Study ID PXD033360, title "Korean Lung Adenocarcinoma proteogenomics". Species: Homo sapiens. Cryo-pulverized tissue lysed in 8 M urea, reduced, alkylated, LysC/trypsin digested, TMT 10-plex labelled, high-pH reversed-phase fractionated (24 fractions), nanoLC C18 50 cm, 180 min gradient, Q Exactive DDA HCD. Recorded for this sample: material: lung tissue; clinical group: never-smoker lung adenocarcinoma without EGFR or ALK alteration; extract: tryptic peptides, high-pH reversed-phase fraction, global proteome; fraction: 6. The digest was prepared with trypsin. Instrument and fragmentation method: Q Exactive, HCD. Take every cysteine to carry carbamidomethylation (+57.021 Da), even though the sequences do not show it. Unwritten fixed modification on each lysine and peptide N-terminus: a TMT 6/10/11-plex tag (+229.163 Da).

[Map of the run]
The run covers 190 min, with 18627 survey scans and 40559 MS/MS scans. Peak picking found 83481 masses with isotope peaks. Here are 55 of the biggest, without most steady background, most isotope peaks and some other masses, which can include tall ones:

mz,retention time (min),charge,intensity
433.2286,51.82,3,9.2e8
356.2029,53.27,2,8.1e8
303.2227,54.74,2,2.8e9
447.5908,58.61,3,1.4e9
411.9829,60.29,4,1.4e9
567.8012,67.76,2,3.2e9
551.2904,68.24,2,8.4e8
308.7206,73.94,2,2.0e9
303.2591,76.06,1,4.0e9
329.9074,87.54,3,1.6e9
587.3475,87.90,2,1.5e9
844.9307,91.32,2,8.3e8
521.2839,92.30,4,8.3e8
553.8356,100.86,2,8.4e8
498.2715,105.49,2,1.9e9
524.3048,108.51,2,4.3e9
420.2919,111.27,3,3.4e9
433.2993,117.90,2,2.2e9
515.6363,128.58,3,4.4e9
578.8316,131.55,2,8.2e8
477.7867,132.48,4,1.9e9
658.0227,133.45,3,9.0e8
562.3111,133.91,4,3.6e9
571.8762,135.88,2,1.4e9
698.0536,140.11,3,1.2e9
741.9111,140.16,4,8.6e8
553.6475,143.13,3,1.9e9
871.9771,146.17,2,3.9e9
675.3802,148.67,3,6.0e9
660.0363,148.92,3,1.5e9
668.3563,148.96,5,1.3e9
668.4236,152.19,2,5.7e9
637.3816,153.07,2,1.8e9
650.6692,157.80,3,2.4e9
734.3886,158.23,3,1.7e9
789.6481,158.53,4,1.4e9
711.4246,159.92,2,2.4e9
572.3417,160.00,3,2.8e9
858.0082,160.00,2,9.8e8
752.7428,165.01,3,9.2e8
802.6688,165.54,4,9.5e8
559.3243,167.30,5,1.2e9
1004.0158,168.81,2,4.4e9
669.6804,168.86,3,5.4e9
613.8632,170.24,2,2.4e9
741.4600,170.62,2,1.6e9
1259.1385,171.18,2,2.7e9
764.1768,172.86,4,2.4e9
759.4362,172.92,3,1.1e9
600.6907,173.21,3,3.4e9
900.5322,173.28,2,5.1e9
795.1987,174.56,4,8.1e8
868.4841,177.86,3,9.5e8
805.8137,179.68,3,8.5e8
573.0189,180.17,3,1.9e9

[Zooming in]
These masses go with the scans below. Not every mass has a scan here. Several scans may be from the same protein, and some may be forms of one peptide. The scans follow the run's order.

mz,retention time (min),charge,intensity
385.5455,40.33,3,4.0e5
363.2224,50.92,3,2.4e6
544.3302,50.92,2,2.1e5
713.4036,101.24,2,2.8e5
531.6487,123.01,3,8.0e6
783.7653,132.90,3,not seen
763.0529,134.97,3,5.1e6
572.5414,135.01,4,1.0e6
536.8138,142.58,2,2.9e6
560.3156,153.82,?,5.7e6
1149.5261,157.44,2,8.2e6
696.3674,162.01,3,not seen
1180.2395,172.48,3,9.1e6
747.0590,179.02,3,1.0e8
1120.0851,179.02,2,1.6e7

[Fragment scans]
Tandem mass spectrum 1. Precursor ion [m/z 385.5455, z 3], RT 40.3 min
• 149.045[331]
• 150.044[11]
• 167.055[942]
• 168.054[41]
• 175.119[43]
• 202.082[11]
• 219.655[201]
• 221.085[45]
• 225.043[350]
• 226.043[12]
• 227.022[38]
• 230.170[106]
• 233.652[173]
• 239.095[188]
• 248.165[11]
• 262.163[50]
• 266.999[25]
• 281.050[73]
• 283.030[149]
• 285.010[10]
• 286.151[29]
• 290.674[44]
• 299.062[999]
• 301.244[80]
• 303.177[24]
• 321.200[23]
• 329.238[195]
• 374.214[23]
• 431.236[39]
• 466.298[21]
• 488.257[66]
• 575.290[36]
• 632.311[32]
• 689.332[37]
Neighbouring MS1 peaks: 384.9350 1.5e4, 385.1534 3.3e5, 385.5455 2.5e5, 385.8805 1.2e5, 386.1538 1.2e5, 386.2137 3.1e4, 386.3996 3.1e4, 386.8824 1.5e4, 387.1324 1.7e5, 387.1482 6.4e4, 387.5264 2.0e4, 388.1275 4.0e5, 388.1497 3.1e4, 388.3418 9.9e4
Likeliest peptide: VHGGSGGAQR (confidence 0.99)
Protein: PDZ and LIM domain protein 3 (PDLIM3, Q53GG5)
Identified fragments: y(1) = 175.119; int(GGS) = 202.082; intact tag = 230.170; b(2)++ = 233.652; b(3)++ = 262.163; y(2)-NH3 = 286.151; b(4)++ = 290.674; a(1) = 301.244; y(2) = 303.177; b(1) = 329.238; y(3) = 374.214; y(4) = 431.236; b(2) = 466.298; y(5) = 488.257; y(6) = 575.290; y(7) = 632.311; y(8) = 689.332

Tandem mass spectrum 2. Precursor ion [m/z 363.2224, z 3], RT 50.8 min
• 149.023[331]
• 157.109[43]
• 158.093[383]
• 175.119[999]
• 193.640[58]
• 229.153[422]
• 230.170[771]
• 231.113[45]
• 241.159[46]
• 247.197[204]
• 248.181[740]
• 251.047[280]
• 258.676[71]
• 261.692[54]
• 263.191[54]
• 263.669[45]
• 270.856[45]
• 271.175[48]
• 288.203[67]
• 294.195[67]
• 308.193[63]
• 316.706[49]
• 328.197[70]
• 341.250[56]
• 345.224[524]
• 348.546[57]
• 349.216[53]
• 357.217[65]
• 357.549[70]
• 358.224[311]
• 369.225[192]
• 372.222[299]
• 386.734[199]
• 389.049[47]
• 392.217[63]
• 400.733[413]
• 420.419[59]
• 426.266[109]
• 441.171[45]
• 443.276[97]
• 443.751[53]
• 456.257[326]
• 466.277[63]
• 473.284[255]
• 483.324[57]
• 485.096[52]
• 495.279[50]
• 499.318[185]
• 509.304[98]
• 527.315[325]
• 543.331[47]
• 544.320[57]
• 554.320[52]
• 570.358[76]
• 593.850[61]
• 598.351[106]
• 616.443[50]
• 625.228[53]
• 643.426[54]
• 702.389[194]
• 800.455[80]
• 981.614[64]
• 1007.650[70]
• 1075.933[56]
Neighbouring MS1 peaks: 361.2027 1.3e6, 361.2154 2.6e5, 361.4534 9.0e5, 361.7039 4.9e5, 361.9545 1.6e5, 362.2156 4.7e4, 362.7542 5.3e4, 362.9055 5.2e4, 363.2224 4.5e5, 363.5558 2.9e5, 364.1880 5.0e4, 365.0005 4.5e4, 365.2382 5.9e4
Likeliest peptide: RGTAQGLR (confidence 0.99)
Protein: tRNA endonuclease ANKZF1 (ANKZF1, Q9H8Y5)
Identified fragments: y(1)-H2O = 157.109; y(1)-NH3 = 158.093; y(1) = 175.119; b(1)++ = 193.640; intact tag = 230.170; b(3)-H2O++ = 263.669; y(2)-NH3 = 271.175; y(2) = 288.203; b(4)++ = 308.193; y(3)-NH3 = 328.197; y(3) = 345.224; precursor-H2O+++ = 357.217; precursor-NH3+++ = 357.549; b(5)++ = 372.222; b(6)-NH3++ = 392.217; b(6)++ = 400.733; b(2)-NH3 = 426.266; y(4)-NH3 = 456.257; y(4) = 473.284; b(3)-NH3 = 527.315; y(5) = 544.320; b(4)-NH3 = 598.351; y(7) = 702.389; b(6) = 800.455

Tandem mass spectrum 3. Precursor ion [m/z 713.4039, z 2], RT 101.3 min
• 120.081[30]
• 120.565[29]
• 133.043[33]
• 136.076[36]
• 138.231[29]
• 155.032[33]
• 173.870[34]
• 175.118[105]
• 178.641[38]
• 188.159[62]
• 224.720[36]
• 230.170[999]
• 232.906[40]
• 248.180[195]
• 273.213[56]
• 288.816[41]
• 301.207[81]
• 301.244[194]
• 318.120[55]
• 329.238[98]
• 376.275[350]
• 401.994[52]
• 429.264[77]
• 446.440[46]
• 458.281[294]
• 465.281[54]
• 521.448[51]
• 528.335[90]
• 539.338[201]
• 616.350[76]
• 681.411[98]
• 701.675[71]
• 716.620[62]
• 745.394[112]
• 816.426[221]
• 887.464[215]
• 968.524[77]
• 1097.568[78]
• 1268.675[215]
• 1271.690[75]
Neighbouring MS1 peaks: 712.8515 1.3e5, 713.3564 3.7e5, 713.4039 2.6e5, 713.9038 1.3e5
Likeliest peptide: VEASEAAYK (confidence 0.99)
Protein: 14-3-3 protein eta (YWHAH, Q04917)
Identified fragments: imm(Y) = 136.076; intact tag = 230.170; a(1) = 301.244; b(1) = 329.238; y(1) = 376.275; b(2) = 458.281; y(2) = 539.338; b(4) = 616.350; y(4) = 681.411; b(5) = 745.394; b(6) = 816.426; b(7) = 887.464; y(7) = 968.524; y(8) = 1097.568

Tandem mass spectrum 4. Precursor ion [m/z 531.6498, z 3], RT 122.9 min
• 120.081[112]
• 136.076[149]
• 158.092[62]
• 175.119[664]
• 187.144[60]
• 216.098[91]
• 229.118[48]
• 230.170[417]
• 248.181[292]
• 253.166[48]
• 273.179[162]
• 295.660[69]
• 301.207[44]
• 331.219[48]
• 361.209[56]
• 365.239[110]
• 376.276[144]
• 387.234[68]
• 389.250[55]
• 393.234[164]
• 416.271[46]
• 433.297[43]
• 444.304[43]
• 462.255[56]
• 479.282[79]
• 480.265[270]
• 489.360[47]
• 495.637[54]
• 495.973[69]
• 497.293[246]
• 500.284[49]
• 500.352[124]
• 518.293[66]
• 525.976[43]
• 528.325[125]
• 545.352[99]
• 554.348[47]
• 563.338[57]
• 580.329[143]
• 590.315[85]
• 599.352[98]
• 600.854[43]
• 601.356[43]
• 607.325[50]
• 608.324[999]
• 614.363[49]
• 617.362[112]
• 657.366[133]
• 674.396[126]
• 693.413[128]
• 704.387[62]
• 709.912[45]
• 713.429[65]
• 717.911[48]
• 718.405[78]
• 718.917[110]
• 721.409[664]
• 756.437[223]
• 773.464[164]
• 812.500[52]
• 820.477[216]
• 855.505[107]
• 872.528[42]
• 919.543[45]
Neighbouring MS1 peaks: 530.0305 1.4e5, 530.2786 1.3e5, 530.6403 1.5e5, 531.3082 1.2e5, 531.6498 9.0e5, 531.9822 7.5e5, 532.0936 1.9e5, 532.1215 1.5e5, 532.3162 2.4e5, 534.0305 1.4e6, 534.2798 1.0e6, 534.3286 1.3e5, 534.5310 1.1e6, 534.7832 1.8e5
Likeliest peptide: YSQLVVETIRR (confidence 0.99)
Protein: Histone H1.10 (H1-10, Q92522)
Identified fragments: imm(Y) = 136.076; y(1)-NH3 = 158.092; y(1) = 175.119; int(SQ) = 216.098; int(VE) = 229.118; intact tag = 230.170; y(4)++ = 273.179; y(2) = 331.219; a(1) = 365.239; y(6)++ = 387.234; b(1) = 393.234; y(3) = 444.304; b(2)-H2O = 462.255; b(2) = 480.265; int(ETIR) = 500.284; precursor-NH3+++ = 525.976; y(4)-NH3 = 528.325; y(4) = 545.352; a(3) = 580.329; b(3)-H2O = 590.315; y(10)++ = 600.854; y(10)++ 13C = 601.356; b(3) = 608.324; y(5)-NH3 = 657.366; y(5) = 674.396; a(4) = 693.413; b(4)-NH3 = 704.387; b(10)++ = 709.912; b(4) = 721.409; y(6)-NH3 = 756.437; y(6) = 773.464; b(5) = 820.477; y(7)-NH3 = 855.505; y(7) = 872.528; b(6) = 919.543

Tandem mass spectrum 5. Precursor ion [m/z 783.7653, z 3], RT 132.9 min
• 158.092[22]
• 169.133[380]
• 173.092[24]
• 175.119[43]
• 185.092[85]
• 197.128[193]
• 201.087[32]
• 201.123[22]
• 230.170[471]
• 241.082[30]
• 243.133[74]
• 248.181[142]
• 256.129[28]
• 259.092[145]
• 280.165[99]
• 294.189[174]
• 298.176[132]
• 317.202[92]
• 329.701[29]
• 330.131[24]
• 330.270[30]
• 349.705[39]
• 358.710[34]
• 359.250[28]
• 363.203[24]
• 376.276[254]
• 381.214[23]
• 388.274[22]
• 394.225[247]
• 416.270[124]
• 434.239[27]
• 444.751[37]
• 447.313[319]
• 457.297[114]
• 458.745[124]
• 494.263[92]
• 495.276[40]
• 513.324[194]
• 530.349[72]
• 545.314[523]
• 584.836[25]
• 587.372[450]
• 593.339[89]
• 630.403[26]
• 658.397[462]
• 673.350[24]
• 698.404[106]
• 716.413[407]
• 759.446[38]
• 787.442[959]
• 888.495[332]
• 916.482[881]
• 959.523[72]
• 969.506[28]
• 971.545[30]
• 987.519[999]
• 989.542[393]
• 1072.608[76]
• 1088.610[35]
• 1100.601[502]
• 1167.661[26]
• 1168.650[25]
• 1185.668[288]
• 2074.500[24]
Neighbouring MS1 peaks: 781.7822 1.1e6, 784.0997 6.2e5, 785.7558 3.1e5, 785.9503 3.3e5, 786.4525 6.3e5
Likeliest peptide: SVELEEALPVTTAEGM[+15.9949]AK (confidence 0.85); or SVELEEALP[+15.9949]VTTAEGMAK (confidence 0.05)
Protein: Histone H1.10 (H1-10, Q92522)
Identified fragments (best match): int(PV-CO) = 169.133; int(TA) = 173.092; int(PV) = 197.128; int(EA) = 201.087; int(VT) = 201.123; intact tag = 230.170; int(EE-H2O) = 241.082; int(EL) = 243.133; int(EE) = 259.092; int(PVT-H2O) = 280.165; int(PVT) = 298.176; b(1) = 317.202; int(EEA) = 330.131; y(1)-NH3 = 359.250; y(1) = 376.276; a(2) = 388.274; b(2) = 416.270; y(2) = 447.313; y(3)-CH4SO = 530.349; b(3) = 545.314; y(4)-CH4SO = 587.372; a(4) = 630.403; b(4) = 658.397; y(5)-CH4SO = 716.413; a(5) = 759.446; b(5) = 787.442; y(7)-CH4SO = 888.495; b(6) = 916.482; a(7) = 959.523; b(7)-H2O = 969.506; b(7) = 987.519; y(8)-CH4SO = 989.542; a(8) = 1072.608; y(9)-CH4SO = 1088.610; b(8) = 1100.601; y(10)-CH4SO = 1185.668

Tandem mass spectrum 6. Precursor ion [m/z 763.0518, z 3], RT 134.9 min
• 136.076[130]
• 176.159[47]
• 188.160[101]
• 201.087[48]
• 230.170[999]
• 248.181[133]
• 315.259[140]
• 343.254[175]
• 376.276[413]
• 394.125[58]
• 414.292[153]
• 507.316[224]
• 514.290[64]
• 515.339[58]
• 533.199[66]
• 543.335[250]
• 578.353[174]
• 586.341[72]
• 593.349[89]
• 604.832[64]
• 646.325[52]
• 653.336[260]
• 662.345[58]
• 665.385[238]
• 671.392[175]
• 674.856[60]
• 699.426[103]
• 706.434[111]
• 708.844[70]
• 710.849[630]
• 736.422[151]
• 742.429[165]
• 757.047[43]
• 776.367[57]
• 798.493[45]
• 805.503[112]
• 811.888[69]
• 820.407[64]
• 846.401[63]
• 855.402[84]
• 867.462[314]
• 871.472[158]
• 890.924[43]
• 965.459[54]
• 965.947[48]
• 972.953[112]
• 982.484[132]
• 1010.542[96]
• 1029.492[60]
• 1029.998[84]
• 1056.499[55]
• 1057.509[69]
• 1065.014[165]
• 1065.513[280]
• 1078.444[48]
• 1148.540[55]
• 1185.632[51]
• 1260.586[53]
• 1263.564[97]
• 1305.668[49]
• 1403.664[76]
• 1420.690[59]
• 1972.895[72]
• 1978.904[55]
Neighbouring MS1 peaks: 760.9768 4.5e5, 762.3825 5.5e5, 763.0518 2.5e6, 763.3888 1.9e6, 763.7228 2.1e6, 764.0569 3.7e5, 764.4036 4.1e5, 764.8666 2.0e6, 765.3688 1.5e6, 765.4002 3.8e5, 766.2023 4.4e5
Likeliest peptide: LAEQAERYDDMASAMK (confidence 0.99)
Protein: 14-3-3 protein eta (YWHAH, Q04917)
Identified fragments: imm(Y) = 136.076; int(AE) = 201.087; intact tag = 230.170; a(1) = 315.259; b(1) = 343.254; y(1) = 376.276; int(YDD) = 394.125; b(2) = 414.292; y(2) = 507.316; b(7)++ = 514.290; a(3) = 515.339; b(3) = 543.335; y(3) = 578.353; b(9)++ = 653.336; y(4) = 665.385; b(4) = 671.392; y(10)++ = 708.844; b(10)++ = 710.849; y(5) = 736.422; b(5) = 742.429; precursor-H2O+++ = 757.047; b(11)++ = 776.367; b(12)++ = 811.888; b(13)-H2O++ = 846.401; b(13)++ = 855.402; y(6) = 867.462; b(6) = 871.472; b(14)++ = 890.924; y(7)-NH3 = 965.459; y(15)++ = 972.953; y(7) = 982.484; b(7)-NH3 = 1010.542; y(9) = 1260.586; b(9) = 1305.668; b(10)-NH3 = 1403.664; b(10) = 1420.690

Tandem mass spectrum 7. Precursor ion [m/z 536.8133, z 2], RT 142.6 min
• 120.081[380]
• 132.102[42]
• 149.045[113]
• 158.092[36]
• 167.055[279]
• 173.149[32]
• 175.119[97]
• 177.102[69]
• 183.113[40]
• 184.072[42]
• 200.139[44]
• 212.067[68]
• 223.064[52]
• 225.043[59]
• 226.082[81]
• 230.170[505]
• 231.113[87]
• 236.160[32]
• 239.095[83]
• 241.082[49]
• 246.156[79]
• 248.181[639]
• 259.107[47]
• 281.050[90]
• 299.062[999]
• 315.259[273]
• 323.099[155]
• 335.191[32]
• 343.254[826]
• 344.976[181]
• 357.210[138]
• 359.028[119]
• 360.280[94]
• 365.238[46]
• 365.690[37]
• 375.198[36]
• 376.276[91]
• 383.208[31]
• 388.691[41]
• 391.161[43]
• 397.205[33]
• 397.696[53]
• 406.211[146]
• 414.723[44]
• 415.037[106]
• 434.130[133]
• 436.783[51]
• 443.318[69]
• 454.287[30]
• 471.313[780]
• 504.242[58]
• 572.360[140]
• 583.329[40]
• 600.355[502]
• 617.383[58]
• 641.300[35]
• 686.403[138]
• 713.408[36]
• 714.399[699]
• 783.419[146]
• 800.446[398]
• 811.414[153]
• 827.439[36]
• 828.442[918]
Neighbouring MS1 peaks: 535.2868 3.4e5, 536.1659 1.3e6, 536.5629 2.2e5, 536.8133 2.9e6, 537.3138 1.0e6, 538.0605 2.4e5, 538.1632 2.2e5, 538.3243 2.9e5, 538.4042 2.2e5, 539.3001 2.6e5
Likeliest peptide: IQENNII (confidence 0.98)
Protein: FAD-dependent oxidoreductase domain-containing protein 1 (FOXRED1, Q96CU9)
Identified fragments: y(1) = 132.102; intact tag = 230.170; a(1) = 315.259; b(1) = 343.254; a(2) = 443.318; b(2)-NH3 = 454.287; b(2) = 471.313; a(3) = 572.360; b(3)-NH3 = 583.329; b(3) = 600.355; a(4) = 686.403; b(4) = 714.399; a(5) = 800.446; b(5)-NH3 = 811.414; b(5) = 828.442

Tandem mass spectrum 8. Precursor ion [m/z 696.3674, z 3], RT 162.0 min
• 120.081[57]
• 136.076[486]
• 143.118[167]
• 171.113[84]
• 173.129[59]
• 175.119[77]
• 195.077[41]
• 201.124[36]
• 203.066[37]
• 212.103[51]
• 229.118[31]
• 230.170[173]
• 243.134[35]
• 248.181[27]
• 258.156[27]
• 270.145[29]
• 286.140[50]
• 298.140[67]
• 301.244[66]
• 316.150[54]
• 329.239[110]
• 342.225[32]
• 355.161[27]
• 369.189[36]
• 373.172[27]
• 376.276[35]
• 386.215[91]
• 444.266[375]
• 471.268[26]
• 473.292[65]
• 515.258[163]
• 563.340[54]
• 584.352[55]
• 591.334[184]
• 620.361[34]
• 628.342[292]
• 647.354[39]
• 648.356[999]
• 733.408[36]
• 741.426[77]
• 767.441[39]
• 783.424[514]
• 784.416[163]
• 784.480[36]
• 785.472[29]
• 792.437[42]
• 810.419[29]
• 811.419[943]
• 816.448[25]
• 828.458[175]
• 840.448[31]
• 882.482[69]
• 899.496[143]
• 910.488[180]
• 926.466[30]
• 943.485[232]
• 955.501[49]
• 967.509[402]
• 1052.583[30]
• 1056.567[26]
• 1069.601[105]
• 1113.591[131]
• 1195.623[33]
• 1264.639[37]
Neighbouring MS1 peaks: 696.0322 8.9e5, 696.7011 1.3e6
Likeliest peptide: VDFGYVGIDSILEQM[+15.9949]R (confidence 0.90)
Protein: Septin-9 (SEPTIN9, Q9UHD8)
Identified fragments: imm(F) = 120.081; imm(Y) = 136.076; int(GI-CO) = 143.118; int(GI) = 171.113; int(SI-CO) = 173.129; y(1) = 175.119; int(SI) = 201.124; int(DS) = 203.066; int(ID) = 229.118; intact tag = 230.170; int(LE) = 243.134; y(2)-CH4SO = 258.156; int(GID) = 286.140; int(IDS-H2O) = 298.140; a(1) = 301.244; int(IDS) = 316.150; b(1) = 329.239; int(GIDS) = 373.172; y(3)-CH4SO = 386.215; b(2) = 444.266; y(4)-CH4SO = 515.258; a(3) = 563.340; b(3) = 591.334; a(4) = 620.361; y(5)-CH4SO = 628.342; b(4) = 648.356; y(6)-CH4SO = 741.426; a(5) = 783.424; b(5) = 811.419; y(7)-CH4SO = 828.458; b(6) = 910.488; y(8)-CH4SO = 943.485; b(7) = 967.509; y(9)-CH4SO = 1056.567; y(10)-CH4SO = 1113.591; b(9) = 1195.623; b(10)-H2O = 1264.639

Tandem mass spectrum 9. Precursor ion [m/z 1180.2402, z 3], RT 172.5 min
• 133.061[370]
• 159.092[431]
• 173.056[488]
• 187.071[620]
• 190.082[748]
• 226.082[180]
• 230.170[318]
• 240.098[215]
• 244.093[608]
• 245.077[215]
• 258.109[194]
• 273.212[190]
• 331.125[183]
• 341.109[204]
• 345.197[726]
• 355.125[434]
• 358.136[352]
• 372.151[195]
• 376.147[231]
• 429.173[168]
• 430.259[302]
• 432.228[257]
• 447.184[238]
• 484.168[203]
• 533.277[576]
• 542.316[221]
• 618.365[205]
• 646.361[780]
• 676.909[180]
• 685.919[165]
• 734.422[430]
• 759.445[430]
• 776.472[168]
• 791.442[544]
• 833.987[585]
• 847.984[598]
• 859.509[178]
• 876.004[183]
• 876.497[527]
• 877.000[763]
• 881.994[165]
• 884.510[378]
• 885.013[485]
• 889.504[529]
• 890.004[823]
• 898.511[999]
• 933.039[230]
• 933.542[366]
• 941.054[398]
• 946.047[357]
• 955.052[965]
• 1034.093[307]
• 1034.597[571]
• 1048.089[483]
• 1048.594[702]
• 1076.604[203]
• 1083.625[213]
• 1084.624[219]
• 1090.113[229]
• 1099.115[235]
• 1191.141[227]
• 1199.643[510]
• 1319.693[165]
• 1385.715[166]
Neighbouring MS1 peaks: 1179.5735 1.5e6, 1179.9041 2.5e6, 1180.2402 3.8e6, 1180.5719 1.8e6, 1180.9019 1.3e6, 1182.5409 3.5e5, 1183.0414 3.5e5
Likeliest peptide: DSTLIM[+15.9949]QLLRDNLTLWTSDQQDEEAGEGN with an M+1 precursor (confidence 0.80); or something else (confidence 0.20)
Protein: 14-3-3 protein eta (YWHAH, Q04917), if the peptide is right
Identified fragments: y(1) = 133.061; imm(W) = 159.092; y(2)-NH3 = 173.056; y(2) = 190.082; int(GEG-H2O) = 226.082; intact tag = 230.170; int(EAG-H2O) = 240.098; int(GEG) = 244.093; int(EAG) = 258.109; int(SDQ) = 331.125; b(1) = 345.197; y(4)-H2O = 358.136; int(DQQ) = 372.151; y(4) = 376.147; y(5)-H2O = 429.173; b(2) = 432.228; y(5) = 447.184; b(3) = 533.277; a(4) = 618.365; b(4) = 646.361; b(5) = 759.445; b(8)-CH4SO = 1083.625; b(8)-CH4SO 13C = 1084.624

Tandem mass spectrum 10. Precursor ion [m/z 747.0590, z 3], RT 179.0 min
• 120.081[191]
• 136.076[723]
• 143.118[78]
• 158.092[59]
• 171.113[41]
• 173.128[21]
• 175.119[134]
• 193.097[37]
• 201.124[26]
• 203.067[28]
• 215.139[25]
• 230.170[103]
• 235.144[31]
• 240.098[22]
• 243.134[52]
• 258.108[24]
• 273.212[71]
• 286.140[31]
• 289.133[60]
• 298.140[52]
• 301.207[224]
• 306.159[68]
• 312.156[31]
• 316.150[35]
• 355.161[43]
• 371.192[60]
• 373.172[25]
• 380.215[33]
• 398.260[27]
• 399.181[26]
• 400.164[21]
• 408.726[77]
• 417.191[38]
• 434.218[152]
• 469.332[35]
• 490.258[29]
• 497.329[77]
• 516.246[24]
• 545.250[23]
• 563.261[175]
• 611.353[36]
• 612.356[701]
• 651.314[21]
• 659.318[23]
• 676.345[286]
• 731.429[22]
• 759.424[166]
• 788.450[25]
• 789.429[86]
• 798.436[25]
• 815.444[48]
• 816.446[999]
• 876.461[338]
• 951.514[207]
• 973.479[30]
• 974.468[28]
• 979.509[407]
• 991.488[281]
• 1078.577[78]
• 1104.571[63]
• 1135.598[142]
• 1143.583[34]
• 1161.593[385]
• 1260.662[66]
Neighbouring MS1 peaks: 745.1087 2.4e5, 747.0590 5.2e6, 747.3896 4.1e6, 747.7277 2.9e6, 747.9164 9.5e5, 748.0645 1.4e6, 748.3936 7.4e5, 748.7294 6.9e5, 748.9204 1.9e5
Likeliest peptide: APVDFGYVGIDSILEQMR (confidence 0.99)
Protein: Septin-9 (SEPTIN9, Q9UHD8)
Identified fragments: imm(F) = 120.081; imm(Y) = 136.076; int(GI-CO) = 143.118; y(1)-NH3 = 158.092; int(GI) = 171.113; int(SI-CO) = 173.128; y(1) = 175.119; int(SI) = 201.124; int(DS) = 203.067; int(LE-CO) = 215.139; intact tag = 230.170; int(EQ-H2O) = 240.098; int(LE) = 243.134; int(EQ) = 258.108; a(1) = 273.212; int(GID) = 286.140; y(2)-NH3 = 289.133; int(IDS-H2O) = 298.140; b(1) = 301.207; y(2) = 306.159; int(PVD) = 312.156; int(IDS) = 316.150; int(LEQ) = 371.192; int(GIDS) = 373.172; b(2) = 398.260; y(3)-NH3 = 417.191; y(3) = 434.218; a(3) = 469.332; b(3) = 497.329; int(PVDFG) = 516.246; y(4)-H2O = 545.250; y(4) = 563.261; b(4) = 612.356; y(5)-NH3 = 659.318; y(5) = 676.345; a(5) = 731.429; b(5) = 759.424; a(6) = 788.450; y(6) = 789.429; b(6)-H2O = 798.436; b(6) = 816.446; y(7) = 876.461; a(7) = 951.514; y(8)-H2O = 973.479; y(8)-NH3 = 974.468; b(7) = 979.509; y(8) = 991.488; b(8) = 1078.577; y(9) = 1104.571; b(9) = 1135.598; y(10)-H2O = 1143.583; y(10) = 1161.593; y(11) = 1260.662

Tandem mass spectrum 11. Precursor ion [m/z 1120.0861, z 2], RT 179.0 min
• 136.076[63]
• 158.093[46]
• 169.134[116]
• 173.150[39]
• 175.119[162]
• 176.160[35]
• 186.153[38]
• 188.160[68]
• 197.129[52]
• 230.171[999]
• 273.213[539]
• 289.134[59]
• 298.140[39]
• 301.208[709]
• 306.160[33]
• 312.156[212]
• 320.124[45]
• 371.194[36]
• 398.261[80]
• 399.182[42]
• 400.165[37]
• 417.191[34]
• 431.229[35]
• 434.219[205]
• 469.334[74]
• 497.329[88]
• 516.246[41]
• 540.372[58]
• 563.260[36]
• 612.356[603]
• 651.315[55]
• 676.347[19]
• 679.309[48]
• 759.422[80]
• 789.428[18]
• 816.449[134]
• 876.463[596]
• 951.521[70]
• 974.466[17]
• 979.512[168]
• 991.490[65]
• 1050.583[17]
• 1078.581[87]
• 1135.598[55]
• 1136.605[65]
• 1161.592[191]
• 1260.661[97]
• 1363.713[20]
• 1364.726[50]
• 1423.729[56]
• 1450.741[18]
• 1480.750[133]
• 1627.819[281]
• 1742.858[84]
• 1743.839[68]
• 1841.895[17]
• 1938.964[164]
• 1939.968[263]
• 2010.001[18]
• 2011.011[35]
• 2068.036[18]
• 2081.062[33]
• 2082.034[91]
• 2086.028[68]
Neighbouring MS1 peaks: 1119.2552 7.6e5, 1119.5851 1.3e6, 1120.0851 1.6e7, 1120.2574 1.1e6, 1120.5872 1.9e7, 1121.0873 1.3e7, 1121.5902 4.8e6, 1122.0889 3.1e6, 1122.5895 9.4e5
Same neutral mass as scan 10, in a different charge state and at about the same time. Recurring here: that scan's y(3), y(4), y(5), y(6), y(7), y(8), y(10) and y(11).
Likeliest peptide: APVDFGYVGIDSILEQMR (confidence 0.99)
Protein: Septin-9 (SEPTIN9, Q9UHD8)
Identified fragments: imm(Y) = 136.076; y(1)-NH3 = 158.093; int(PV-CO) = 169.134; y(1) = 175.119; int(PV) = 197.129; intact tag = 230.171; a(1) = 273.213; y(2)-NH3 = 289.134; b(1) = 301.208; y(2) = 306.160; int(PVD) = 312.156; int(DFG) = 320.124; int(LEQ) = 371.194; b(2) = 398.261; y(3)-NH3 = 417.191; y(3) = 434.219; a(3) = 469.334; b(3) = 497.329; int(PVDFG) = 516.246; y(4) = 563.260; b(4) = 612.356; y(5) = 676.347; int(PVDFGY) = 679.309; b(5) = 759.422; y(6) = 789.428; b(6) = 816.449; y(7) = 876.463; a(7) = 951.521; y(8)-NH3 = 974.466; b(7) = 979.512; y(8) = 991.490; a(8) = 1050.583; b(8) = 1078.581; b(9) = 1135.598; b(9) 13C = 1136.605; y(10) = 1161.592; y(11) = 1260.661; b(11) = 1363.713; y(12) = 1423.729; b(12) = 1450.741; y(13) = 1480.750; y(14) = 1627.819; y(15) = 1742.858; y(17) = 1938.964; y(17) 13C = 1939.968

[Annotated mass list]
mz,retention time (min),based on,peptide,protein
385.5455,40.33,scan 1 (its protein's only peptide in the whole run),VHGGSGGAQR,PDLIM3 (rests on one peptide)
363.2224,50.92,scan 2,RGTAQGLR,ANKZF1
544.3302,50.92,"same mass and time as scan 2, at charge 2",RGTAQGLR,ANKZF1
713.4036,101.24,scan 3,VEASEAAYK,YWHAH
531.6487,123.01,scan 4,YSQLVVETIRR,H1-10
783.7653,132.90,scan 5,SVELEEALPVTTAEGM[+15.9949]AK (site uncertain),H1-10
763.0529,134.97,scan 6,LAEQAERYDDMASAMK,YWHAH
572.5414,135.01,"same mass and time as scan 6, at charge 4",LAEQAERYDDMASAMK,YWHAH
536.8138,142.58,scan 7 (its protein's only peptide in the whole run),IQENNII,FOXRED1 (rests on one peptide)
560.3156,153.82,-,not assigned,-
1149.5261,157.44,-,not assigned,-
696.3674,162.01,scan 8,VDFGYVGIDSILEQM[+15.9949]R,SEPTIN9
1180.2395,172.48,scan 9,DSTLIM[+15.9949]QLLRDNLTLWTSDQQDEEAGEGN with an M+1 precursor (uncertain),"YWHAH, if the peptide is right"
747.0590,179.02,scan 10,APVDFGYVGIDSILEQMR,SEPTIN9
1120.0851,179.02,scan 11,APVDFGYVGIDSILEQMR,SEPTIN9

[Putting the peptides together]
- Scans 3 and 6: 2 peptides of 14-3-3 protein eta (YWHAH, Q04917). These scans cover residues 13-28 and 147-155 of its 246 residues. Scan 9 may belong here too.
- Scans 4 and 5: 2 peptides of Histone H1.10 (H1-10, Q92522). These scans cover residues 2-19 and 48-58 of its 213 residues.
- Scans 8, 10 and 11: 2 peptides of Septin-9 (SEPTIN9, Q9UHD8). These scans cover residues 272-289 of its 586 residues.